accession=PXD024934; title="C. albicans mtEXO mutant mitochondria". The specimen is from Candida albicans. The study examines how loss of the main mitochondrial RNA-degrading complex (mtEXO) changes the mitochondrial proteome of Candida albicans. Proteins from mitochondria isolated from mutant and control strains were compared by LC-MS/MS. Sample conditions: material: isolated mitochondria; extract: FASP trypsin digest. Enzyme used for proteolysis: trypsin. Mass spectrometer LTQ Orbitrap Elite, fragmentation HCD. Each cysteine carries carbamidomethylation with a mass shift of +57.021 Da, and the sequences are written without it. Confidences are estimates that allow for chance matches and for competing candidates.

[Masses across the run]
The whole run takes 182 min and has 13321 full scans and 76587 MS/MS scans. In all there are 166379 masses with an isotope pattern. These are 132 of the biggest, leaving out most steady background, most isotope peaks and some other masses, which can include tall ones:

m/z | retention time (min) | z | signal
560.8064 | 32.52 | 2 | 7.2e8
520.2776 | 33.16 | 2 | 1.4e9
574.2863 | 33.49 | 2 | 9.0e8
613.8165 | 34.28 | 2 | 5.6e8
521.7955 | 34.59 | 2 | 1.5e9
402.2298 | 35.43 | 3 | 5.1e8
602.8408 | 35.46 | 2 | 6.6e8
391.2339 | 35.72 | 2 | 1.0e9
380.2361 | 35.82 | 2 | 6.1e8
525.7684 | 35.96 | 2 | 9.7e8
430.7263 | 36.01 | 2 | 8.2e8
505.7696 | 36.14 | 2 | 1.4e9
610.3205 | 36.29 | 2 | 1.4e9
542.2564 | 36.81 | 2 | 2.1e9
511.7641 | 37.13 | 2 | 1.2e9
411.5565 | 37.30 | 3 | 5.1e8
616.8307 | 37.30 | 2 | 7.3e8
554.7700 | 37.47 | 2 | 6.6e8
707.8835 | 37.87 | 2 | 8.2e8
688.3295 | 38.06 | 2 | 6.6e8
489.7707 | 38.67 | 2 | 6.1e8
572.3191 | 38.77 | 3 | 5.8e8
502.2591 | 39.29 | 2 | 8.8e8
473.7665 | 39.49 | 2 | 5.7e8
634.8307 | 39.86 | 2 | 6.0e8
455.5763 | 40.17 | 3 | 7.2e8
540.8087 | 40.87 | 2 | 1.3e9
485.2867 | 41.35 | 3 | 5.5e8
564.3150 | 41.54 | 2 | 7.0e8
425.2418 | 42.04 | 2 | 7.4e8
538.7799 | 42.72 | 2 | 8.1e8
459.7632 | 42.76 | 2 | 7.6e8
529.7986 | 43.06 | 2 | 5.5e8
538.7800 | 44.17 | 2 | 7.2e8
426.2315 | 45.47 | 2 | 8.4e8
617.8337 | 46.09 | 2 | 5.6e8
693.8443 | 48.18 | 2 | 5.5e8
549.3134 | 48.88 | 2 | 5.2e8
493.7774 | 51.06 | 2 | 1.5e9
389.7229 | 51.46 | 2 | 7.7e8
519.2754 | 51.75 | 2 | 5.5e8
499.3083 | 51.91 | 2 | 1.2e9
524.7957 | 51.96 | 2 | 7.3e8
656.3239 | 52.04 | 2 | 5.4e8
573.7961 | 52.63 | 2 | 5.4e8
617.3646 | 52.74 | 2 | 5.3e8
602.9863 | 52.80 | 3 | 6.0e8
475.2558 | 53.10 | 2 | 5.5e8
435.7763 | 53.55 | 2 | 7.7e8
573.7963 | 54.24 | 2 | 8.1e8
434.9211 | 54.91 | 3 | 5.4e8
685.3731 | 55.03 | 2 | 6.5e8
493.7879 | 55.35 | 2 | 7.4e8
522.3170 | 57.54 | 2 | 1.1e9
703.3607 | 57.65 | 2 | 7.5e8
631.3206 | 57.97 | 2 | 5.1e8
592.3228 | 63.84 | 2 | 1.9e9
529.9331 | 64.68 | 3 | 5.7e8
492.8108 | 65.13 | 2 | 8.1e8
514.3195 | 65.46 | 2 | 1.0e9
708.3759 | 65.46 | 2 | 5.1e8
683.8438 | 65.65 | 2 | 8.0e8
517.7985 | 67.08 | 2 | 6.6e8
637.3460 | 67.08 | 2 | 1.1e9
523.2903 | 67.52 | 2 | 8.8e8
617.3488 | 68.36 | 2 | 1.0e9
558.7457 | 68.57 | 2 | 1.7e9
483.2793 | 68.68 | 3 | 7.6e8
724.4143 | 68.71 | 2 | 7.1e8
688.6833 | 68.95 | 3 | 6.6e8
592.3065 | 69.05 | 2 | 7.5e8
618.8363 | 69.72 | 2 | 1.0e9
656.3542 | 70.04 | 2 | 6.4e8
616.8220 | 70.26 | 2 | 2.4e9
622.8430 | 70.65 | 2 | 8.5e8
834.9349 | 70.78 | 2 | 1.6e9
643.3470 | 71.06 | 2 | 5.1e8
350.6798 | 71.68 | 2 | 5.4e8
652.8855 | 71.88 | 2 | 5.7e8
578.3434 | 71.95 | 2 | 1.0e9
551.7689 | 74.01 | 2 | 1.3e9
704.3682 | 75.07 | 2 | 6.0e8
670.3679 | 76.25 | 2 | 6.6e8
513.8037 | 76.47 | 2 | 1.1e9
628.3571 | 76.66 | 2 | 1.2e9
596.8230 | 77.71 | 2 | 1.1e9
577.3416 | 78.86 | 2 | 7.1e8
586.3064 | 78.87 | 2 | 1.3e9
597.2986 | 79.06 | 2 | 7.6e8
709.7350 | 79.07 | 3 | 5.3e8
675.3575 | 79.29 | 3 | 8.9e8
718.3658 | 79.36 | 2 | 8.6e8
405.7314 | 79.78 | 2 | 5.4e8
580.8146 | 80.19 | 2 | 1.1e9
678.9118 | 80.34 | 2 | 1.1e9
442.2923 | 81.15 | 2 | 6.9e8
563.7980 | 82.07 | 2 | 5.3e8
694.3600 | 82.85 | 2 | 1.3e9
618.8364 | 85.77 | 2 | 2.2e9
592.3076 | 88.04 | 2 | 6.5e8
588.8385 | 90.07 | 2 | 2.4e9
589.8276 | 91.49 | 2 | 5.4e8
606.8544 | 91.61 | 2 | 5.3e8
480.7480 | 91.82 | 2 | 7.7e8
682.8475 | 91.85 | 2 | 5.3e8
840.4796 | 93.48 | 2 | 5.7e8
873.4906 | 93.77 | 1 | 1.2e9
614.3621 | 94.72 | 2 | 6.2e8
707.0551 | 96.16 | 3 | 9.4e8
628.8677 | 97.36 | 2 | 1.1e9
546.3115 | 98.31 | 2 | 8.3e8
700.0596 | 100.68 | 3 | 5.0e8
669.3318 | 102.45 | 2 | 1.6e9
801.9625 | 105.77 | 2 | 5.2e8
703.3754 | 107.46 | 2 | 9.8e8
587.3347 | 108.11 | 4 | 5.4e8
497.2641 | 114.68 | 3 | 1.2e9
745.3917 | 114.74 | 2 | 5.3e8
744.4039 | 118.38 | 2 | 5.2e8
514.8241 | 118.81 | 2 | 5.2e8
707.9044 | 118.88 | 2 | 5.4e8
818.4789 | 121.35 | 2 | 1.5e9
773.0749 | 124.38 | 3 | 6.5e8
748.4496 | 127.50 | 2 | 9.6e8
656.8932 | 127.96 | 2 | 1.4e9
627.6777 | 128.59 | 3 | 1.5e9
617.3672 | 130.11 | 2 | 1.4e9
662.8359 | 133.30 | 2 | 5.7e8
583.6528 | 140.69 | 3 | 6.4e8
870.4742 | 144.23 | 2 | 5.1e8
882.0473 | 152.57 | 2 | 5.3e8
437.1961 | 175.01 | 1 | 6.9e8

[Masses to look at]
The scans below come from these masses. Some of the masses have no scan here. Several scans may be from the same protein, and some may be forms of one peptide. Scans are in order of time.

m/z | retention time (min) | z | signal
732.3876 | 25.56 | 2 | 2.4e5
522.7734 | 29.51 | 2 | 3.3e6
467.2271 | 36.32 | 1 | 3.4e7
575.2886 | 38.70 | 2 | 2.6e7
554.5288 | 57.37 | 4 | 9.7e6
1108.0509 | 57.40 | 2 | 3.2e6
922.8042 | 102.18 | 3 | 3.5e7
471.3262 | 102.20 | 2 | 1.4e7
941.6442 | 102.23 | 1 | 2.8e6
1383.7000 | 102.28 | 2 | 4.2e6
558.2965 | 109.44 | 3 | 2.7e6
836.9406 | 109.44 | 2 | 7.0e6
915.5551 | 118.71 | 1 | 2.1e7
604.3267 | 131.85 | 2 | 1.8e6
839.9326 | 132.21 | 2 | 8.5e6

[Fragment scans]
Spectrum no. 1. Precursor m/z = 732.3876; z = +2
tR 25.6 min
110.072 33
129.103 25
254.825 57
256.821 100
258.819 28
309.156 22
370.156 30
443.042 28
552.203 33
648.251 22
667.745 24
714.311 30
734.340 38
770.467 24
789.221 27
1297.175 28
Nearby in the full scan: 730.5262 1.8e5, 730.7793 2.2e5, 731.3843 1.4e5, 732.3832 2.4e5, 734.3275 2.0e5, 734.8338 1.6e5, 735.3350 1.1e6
Putative peptide: none found

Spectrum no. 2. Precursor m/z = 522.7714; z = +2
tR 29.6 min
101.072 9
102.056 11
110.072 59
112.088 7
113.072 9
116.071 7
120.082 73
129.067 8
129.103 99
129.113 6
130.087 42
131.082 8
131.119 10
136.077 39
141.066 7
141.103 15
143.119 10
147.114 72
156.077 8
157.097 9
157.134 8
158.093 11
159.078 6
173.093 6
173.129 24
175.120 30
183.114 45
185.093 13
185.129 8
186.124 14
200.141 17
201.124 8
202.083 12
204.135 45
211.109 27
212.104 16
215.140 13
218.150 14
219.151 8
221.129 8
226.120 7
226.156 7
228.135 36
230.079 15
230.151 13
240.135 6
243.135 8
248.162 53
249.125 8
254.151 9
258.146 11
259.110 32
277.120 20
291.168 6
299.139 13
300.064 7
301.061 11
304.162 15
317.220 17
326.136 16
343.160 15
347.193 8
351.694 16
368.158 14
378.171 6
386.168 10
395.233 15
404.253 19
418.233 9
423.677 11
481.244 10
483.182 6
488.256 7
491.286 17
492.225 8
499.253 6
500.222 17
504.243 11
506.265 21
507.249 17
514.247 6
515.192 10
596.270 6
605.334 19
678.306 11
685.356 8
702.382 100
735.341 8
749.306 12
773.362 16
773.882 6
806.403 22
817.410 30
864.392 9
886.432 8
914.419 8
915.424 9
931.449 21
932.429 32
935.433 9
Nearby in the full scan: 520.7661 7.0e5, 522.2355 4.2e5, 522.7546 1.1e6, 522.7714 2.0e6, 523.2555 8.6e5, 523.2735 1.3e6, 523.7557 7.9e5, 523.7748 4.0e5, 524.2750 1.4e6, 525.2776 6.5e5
Putative peptide: LNDPNSSIGK
Reliability: 99%
Peak assignments: [(702.382, "y7"), (129.103, "y1-H2O"), (147.114, "y1"), (204.135, "y2"), (130.087, "y1-NH3"), (228.135, "b2"), (817.410, "y8"), (211.109, "b2-NH3"), (931.449, "y9"), (605.334, "y6"), (404.253, "y4"), (200.141, "a2"), (491.286, "y5"), (317.220, "y3"), (351.694, "y7++"), (326.136, "b3-NH3"), (343.160, "b3"), (186.124, "y2-H2O"), (299.139, "internal PNS"), (258.146, "internal SIG"), (386.168, "internal PNSS"), (915.424, "y9-NH3 13C"), (685.356, "y7-NH3"), (914.419, "y9-NH3"), (499.253, "internal PNSSI"), (240.135, "internal SIG-H2O")]

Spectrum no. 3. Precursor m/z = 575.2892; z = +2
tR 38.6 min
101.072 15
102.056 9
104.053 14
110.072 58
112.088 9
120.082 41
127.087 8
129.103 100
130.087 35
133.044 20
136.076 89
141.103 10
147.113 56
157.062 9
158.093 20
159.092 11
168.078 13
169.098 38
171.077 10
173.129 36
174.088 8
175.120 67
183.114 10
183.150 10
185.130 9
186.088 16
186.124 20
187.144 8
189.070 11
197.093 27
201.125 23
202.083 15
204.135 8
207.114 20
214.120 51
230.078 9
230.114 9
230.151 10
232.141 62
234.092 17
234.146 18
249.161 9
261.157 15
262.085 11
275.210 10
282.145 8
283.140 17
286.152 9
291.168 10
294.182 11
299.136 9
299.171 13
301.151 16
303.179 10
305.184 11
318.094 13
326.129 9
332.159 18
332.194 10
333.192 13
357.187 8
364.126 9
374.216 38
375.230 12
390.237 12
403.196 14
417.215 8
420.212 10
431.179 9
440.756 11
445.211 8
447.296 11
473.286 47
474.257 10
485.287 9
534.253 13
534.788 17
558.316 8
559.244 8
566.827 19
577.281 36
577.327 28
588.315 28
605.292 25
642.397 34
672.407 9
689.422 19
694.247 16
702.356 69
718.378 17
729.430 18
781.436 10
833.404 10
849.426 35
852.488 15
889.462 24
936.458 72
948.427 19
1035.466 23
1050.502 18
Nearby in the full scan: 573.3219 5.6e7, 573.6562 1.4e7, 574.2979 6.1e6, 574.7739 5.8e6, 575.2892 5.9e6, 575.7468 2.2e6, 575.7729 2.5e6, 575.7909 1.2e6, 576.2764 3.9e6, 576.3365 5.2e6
Putative peptide: VNSFNDVAQR
Reliability: 99%
Peak assignments: [(936.458, "y8"), (702.356, "y6"), (175.120, "y1"), (214.120, "b2"), (473.286, "y4"), (120.082, "imm F"), (374.216, "y3"), (849.426, "y7"), (588.315, "y5"), (197.093, "b2-NH3"), (158.093, "y1-NH3"), (186.124, "a2"), (1050.502, "y9"), (283.140, "b3-H2O"), (301.151, "b3"), (101.072, "imm Q"), (299.171, "internal VAQ"), (303.179, "y2"), (112.088, "imm R-NH3"), (286.152, "y2-NH3"), (357.187, "y3-NH3")]

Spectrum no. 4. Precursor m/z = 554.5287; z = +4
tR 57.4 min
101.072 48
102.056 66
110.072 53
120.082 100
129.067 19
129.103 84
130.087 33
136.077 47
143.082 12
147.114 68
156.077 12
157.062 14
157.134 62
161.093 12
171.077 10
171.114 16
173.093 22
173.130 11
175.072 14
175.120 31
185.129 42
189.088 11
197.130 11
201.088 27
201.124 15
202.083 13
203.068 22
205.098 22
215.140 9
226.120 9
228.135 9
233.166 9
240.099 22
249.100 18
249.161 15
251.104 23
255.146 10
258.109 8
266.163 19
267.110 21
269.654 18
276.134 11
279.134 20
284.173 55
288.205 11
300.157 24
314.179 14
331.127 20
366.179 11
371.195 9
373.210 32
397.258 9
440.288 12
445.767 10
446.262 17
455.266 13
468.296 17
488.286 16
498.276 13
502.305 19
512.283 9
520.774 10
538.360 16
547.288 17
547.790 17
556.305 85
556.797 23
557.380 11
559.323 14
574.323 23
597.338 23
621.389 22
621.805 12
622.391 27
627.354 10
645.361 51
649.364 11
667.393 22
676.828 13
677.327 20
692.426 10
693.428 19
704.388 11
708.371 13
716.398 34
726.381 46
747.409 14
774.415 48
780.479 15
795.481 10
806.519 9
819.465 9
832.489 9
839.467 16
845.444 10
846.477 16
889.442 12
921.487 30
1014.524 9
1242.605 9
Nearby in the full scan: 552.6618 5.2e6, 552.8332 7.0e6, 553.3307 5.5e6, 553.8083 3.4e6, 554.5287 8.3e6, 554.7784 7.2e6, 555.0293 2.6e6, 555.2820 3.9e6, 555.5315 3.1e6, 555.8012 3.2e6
Putative peptide: KGSVTTAAEQSDSNIEEAIHK
Reliability: 99%
Peak assignments: [(129.103, "y1-H2O"), (147.114, "y1"), (102.056, "imm E"), (284.173, "y2"), (110.072, "imm H"), (645.361, "b7"), (101.072, "imm Q"), (726.381, "y6"), (716.398, "b8"), (130.087, "y1-NH3"), (373.210, "internal VTTA"), (574.323, "b6"), (597.338, "y5"), (677.327, "y19+++"), (331.127, "internal QSD"), (266.163, "y2-H2O"), (468.296, "y4"), (839.467, "y7"), (314.179, "b7-H2O++"), (455.266, "b5-H2O"), (676.828, "y12-H2O++"), (708.371, "y6-H2O"), (621.805, "y11++"), (627.354, "b7-H2O"), (845.444, "b9"), (255.146, "b3-H2O"), (520.774, "y9++"), (397.258, "y3"), (228.135, "b5-H2O++"), (1242.605, "y11")]
Probably mixed in: ALFGASAGANVK, 2+, precursor 553.31. Ions: b2 185.129, y5 488.286, b6 547.288, y6 559.323, y9 774.415, y10 921.487

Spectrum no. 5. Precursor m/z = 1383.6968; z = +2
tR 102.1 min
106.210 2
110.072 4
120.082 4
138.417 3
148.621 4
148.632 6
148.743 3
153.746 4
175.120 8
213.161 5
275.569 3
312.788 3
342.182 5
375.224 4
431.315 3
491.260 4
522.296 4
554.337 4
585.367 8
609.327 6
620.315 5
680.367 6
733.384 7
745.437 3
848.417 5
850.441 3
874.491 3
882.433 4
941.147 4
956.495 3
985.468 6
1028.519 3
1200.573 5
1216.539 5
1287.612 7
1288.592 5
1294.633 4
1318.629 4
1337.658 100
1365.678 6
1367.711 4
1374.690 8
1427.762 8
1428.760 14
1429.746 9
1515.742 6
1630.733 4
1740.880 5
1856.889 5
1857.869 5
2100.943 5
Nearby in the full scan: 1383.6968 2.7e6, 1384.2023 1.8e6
Putative peptide: VLLNNINQNLDN(deam)LSSQHDLENTTR
Reliability: 65%
Other possibilities: VLLNNINQNLDNLSSQHDLENTTR via the M+1 peak, probability 10%; VLLNNINQN(deam)LDNLSSQHDLENTTR, probability 5%
Peak assignments for the first candidate: [(175.120, "y1"), (1374.690, "precursor-H2O++"), (1287.612, "y11"), (733.384, "y6"), (1515.742, "y13"), (985.468, "y8"), (1200.573, "y10"), (213.161, "b2"), (620.315, "y5"), (848.417, "y7"), (1857.869, "y16"), (342.182, "internal LNN"), (554.337, "b5"), (110.072, "imm H"), (1630.733, "y14"), (491.260, "y4")]

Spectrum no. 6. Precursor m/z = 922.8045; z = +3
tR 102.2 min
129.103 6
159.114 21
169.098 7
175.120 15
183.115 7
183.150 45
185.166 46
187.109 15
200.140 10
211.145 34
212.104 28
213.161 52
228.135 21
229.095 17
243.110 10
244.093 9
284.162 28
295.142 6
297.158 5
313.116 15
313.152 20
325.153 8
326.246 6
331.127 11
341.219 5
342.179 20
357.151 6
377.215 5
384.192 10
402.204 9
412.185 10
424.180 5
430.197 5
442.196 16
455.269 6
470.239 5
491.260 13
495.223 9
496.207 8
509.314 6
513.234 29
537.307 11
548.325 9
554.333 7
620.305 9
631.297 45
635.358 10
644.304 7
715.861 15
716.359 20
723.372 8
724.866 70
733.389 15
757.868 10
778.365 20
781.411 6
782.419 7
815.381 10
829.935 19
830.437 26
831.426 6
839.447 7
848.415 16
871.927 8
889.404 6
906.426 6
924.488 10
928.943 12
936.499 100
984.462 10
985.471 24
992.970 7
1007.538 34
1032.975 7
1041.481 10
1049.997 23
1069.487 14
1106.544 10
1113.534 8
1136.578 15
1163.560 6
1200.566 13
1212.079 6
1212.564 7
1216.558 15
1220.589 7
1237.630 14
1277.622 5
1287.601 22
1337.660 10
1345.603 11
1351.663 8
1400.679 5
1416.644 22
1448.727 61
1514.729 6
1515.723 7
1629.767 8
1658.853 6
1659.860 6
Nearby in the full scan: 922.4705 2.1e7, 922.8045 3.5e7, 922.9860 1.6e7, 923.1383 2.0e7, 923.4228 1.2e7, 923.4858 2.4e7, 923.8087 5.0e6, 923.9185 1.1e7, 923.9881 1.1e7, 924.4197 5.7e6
Putative peptide: VLLNNINQNLDNLSSQHDLENTTR via the M+1 peak
Reliability: 99%
Peak assignments: [(213.161, "b2"), (185.166, "a2"), (985.471, "y8"), (1049.997, "y18++"), (1287.601, "y11"), (342.179, "internal LNN"), (716.359, "y6-NH3"), (848.415, "y7"), (733.389, "y6"), (175.120, "y1"), (491.260, "y4"), (1200.566, "y10"), (928.943, "y16++"), (537.307, "b5-NH3"), (984.462, "y17-NH3++"), (1041.481, "y18-NH3++"), (815.381, "y14++"), (757.868, "y13++"), (1106.544, "y19++"), (402.204, "internal NLSS"), (620.305, "y5"), (495.223, "internal HDLE"), (871.927, "y15++"), (1629.767, "y14"), (1113.534, "y9"), (1515.723, "y13 13C"), (1220.589, "y21++"), (554.333, "b5"), (992.970, "y17++"), (644.304, "y11++"), (1163.560, "y20++"), (1514.729, "y13"), (326.246, "b3"), (357.151, "internal NQN"), (1212.079, "y21-NH3++"), (377.215, "y3"), (470.239, "internal NINQ"), (341.219, "internal LLN"), (1400.679, "y12"), (430.197, "internal DNLS")]

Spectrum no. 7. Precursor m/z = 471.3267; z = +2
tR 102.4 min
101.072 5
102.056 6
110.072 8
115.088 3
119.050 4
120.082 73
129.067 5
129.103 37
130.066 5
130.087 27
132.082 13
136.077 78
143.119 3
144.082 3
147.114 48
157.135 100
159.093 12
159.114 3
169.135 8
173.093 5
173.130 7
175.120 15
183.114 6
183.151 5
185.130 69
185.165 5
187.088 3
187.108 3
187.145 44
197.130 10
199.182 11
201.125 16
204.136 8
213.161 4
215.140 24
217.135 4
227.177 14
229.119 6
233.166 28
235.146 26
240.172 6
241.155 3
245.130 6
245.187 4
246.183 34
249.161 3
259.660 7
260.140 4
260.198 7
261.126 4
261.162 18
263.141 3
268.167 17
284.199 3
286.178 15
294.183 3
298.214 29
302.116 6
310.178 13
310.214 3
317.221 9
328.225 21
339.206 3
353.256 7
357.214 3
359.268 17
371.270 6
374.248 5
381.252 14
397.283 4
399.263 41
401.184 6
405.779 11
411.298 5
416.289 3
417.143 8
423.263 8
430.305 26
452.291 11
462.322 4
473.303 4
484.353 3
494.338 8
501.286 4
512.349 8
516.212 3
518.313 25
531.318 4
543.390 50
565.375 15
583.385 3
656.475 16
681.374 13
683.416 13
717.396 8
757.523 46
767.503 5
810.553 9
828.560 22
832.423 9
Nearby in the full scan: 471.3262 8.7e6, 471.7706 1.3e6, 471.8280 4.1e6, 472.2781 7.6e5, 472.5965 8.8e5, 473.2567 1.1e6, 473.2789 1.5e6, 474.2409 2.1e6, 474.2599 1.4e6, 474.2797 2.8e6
Putative peptide: LATILAIVK
Reliability: 99%
Peak assignments: [(157.135, "a2"), (185.130, "b2"), (543.390, "y5"), (147.114, "y1"), (757.523, "y7"), (187.145, "internal TI-CO"), (399.263, "b4"), (129.103, "y1-H2O"), (246.183, "y2"), (298.214, "internal ILA"), (130.087, "y1-NH3"), (430.305, "y4"), (215.140, "internal TI"), (828.560, "y8"), (328.225, "internal TIL"), (268.167, "b3-H2O"), (359.268, "y3"), (656.475, "y6"), (565.375, "b6-H2O"), (286.178, "b3"), (227.177, "internal IL"), (381.252, "b4-H2O"), (405.779, "y8-H2O++"), (199.182, "internal IL-CO"), (197.130, "internal TI-H2O"), (810.553, "y8-H2O"), (494.338, "b5-H2O"), (512.349, "b5"), (371.270, "a4"), (173.093, "internal AT"), (185.165, "internal IV-CO"), (411.298, "internal ILAI"), (213.161, "internal IV"), (462.322, "precursor-H2O++"), (397.283, "internal LAIV"), (310.214, "internal TIL-H2O"), (583.385, "b6"), (284.199, "internal AIV"), (484.353, "a5")]

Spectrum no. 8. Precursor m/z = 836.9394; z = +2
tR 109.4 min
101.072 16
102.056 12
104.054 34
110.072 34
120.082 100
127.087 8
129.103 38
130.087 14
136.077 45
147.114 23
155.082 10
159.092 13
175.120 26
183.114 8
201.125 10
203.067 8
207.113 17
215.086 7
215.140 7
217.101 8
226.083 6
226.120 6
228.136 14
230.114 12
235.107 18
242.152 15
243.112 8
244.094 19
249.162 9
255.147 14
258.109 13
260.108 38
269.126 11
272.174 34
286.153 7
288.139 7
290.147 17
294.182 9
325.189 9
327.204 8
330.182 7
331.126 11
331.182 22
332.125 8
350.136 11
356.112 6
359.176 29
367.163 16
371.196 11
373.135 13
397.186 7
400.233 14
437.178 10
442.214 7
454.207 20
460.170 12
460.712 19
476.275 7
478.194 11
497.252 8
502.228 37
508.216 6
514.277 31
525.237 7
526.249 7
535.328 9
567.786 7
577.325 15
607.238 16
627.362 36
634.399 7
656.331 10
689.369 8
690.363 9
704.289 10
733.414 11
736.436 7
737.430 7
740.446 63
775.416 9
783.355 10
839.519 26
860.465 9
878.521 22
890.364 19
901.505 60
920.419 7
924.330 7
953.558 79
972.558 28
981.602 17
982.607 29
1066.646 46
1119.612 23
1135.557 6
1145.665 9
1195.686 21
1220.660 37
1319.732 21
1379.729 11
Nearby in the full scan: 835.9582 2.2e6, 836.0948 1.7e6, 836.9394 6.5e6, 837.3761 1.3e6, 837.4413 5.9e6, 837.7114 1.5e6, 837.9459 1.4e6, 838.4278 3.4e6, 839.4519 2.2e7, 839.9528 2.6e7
Putative peptide: FSDQEINVLLNQPR
Reliability: 99%
Peak assignments: [(120.082, "imm F"), (953.558, "y8"), (740.446, "y6"), (1066.646, "y9"), (627.362, "y5"), (272.174, "y2"), (514.277, "y4"), (839.519, "y7"), (175.120, "y1"), (1195.686, "y10"), (235.107, "b2"), (207.113, "a2"), (101.072, "imm Q"), (607.238, "b5"), (400.233, "y3"), (255.147, "y2-NH3"), (373.135, "internal DQE"), (460.170, "internal SDQE"), (102.056, "imm E"), (331.126, "internal SDQ"), (371.196, "internal QEI"), (478.194, "b4"), (350.136, "b3"), (497.252, "y4-NH3"), (327.204, "internal INV"), (217.101, "b2-H2O"), (332.125, "b3-H2O")]

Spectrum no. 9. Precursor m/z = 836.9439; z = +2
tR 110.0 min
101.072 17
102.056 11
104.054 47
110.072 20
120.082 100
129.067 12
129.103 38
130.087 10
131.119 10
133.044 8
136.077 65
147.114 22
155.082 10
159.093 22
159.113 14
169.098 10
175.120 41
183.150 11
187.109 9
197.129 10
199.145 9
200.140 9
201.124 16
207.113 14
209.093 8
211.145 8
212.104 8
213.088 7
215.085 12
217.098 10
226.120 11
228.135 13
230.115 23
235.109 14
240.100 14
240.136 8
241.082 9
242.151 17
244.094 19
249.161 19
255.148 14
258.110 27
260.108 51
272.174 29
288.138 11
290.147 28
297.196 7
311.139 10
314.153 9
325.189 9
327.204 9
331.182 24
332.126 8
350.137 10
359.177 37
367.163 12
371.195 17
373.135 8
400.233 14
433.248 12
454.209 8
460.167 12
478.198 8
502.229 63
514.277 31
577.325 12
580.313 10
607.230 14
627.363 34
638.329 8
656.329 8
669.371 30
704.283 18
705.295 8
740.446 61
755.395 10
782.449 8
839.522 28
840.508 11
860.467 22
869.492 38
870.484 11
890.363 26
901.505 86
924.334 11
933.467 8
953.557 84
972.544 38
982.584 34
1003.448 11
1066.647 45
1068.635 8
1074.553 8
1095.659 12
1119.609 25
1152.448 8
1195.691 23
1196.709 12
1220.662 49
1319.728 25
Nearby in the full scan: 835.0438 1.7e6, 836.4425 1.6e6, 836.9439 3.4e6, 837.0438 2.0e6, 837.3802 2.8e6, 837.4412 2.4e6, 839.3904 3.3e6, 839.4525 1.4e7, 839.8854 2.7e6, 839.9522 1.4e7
Same precursor as scan 8. Recurring here: scan 8's y3, y4, y5, y6, y7, y8, y9 and y10.
Putative peptide: FSDQEINVLLNQPR
Reliability: 99%
Peak assignments: [(120.082, "imm F"), (953.557, "y8"), (740.446, "y6"), (1066.647, "y9"), (175.120, "y1"), (627.363, "y5"), (514.277, "y4"), (272.174, "y2"), (839.522, "y7"), (1195.691, "y10"), (371.195, "internal QEI"), (101.072, "imm Q"), (235.109, "b2"), (207.113, "a2"), (400.233, "y3"), (255.148, "y2-NH3"), (102.056, "imm E"), (350.137, "b3"), (217.098, "b2-H2O"), (327.204, "internal INV"), (373.135, "internal DQE"), (478.198, "b4"), (332.126, "b3-H2O")]

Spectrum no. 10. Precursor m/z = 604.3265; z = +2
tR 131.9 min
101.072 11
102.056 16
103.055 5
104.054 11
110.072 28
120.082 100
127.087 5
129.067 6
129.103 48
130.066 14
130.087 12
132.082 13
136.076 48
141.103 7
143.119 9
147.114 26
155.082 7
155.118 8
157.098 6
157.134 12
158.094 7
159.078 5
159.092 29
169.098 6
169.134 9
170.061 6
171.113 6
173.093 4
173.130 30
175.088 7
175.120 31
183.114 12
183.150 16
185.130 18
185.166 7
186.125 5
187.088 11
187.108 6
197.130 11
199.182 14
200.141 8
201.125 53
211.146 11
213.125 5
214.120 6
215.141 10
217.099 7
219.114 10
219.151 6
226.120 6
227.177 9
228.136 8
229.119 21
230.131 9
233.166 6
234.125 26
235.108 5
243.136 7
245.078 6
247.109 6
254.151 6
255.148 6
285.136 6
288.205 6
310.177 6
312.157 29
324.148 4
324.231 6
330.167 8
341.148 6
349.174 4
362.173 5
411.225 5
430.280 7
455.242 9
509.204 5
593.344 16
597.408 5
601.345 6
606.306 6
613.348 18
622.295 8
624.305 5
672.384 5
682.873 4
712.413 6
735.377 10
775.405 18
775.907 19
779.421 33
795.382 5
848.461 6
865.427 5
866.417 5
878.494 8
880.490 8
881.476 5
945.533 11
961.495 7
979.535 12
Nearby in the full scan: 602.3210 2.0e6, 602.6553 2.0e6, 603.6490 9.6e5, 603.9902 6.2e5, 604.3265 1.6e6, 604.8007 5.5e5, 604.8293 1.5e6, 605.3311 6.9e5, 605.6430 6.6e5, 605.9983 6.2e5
Putative peptide: DLTVWYAALR
Reliability: 90%
Peak assignments: [(201.125, "a2"), (136.076, "imm Y"), (779.421, "y6"), (175.120, "y1"), (159.092, "imm W"), (312.157, "b3-H2O"), (229.119, "b2"), (593.344, "y5"), (979.535, "y8"), (878.494, "y7"), (330.167, "b3"), (430.280, "y4"), (158.094, "y1-NH3"), (288.205, "y2"), (411.225, "b4-H2O")]

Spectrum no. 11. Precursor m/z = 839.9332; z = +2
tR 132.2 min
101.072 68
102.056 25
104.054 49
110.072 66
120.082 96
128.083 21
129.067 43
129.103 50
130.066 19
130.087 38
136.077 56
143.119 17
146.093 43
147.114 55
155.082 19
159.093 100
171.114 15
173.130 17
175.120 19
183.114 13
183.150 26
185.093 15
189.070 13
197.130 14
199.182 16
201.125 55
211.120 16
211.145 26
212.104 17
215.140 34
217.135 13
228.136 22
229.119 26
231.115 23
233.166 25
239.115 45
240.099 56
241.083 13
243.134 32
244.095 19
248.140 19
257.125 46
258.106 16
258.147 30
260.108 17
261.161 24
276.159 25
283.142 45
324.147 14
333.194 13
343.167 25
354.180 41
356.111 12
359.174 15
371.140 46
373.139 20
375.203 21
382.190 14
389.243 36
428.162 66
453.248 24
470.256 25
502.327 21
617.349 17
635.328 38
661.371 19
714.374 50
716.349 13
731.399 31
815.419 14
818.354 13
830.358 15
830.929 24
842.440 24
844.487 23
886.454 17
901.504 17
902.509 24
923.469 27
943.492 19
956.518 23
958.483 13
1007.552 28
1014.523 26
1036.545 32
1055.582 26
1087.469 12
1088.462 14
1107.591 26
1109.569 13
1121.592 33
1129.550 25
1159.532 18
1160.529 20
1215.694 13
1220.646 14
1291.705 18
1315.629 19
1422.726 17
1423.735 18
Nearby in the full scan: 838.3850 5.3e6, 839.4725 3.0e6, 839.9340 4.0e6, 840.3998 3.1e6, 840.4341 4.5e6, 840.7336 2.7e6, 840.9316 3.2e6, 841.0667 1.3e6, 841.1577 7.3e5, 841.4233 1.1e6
Putative peptide: QQMGLNYLNDILEK
Reliability: 99%
Peak assignments: [(101.072, "a1"), (428.162, "b4-NH3"), (136.077, "imm Y"), (240.099, "b2-NH3"), (147.114, "y1"), (129.103, "y1-H2O"), (714.374, "y6-NH3"), (104.054, "imm M"), (257.125, "b2"), (371.140, "b3-NH3"), (239.115, "b2-H2O"), (130.087, "y1-NH3"), (389.243, "y3"), (1121.592, "y9"), (731.399, "y6"), (258.147, "y2-H2O"), (1007.552, "y8"), (102.056, "imm E"), (276.159, "y2"), (830.929, "precursor-H2O++"), (844.487, "y7"), (502.327, "y4"), (1160.529, "b10-NH3"), (1159.532, "b10-H2O"), (1291.705, "y11"), (1423.735, "y12 13C"), (1422.726, "y12"), (617.349, "y5"), (818.354, "b7-NH3")]

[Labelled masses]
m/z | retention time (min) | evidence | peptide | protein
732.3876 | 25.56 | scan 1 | unknown | -
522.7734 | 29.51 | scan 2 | LNDPNSSIGK | FG-nucleoporin (A0A1D8PS91)
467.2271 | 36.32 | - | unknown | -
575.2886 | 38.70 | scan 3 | VNSFNDVAQR | FG-nucleoporin (A0A1D8PS91)
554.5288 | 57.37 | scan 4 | KGSVTTAAEQSDSNIEEAIHK | FG-nucleoporin (A0A1D8PS91)
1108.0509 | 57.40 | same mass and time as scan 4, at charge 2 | KGSVTTAAEQSDSNIEEAIHK | FG-nucleoporin (A0A1D8PS91)
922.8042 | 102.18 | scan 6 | VLLNNINQNLDNLSSQHDLENTTR via the M+1 peak | FG-nucleoporin (A0A1D8PS91)
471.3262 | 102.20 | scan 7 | LATILAIVK | FG-nucleoporin (A0A1D8PS91)
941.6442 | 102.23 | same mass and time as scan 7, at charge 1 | LATILAIVK | FG-nucleoporin (A0A1D8PS91)
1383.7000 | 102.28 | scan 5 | VLLNNINQNLDN(deam)LSSQHDLENTTR (uncertain) | FG-nucleoporin (A0A1D8PS91), if the peptide is right
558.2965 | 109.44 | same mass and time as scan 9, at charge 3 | FSDQEINVLLNQPR | FG-nucleoporin (A0A1D8PS91)
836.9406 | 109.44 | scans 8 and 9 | FSDQEINVLLNQPR | FG-nucleoporin (A0A1D8PS91)
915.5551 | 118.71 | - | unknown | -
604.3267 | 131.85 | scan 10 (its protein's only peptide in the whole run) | DLTVWYAALR | PH domain-containing protein (A0A1D8PF97) (rests on one peptide)
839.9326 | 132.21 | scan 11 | QQMGLNYLNDILEK | FG-nucleoporin (A0A1D8PS91)

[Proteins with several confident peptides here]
- Scans 2, 3, 4, 6, 7, 8, 9 and 11: 7 peptides of FG-nucleoporin (CAALFM_CR02610CA, A0A1D8PS91). These scans cover residues 338-351, 377-386, 399-422, 440-448, 472-481, 524-544 and 552-565 of its 576 residues. Scan 5 may belong here too.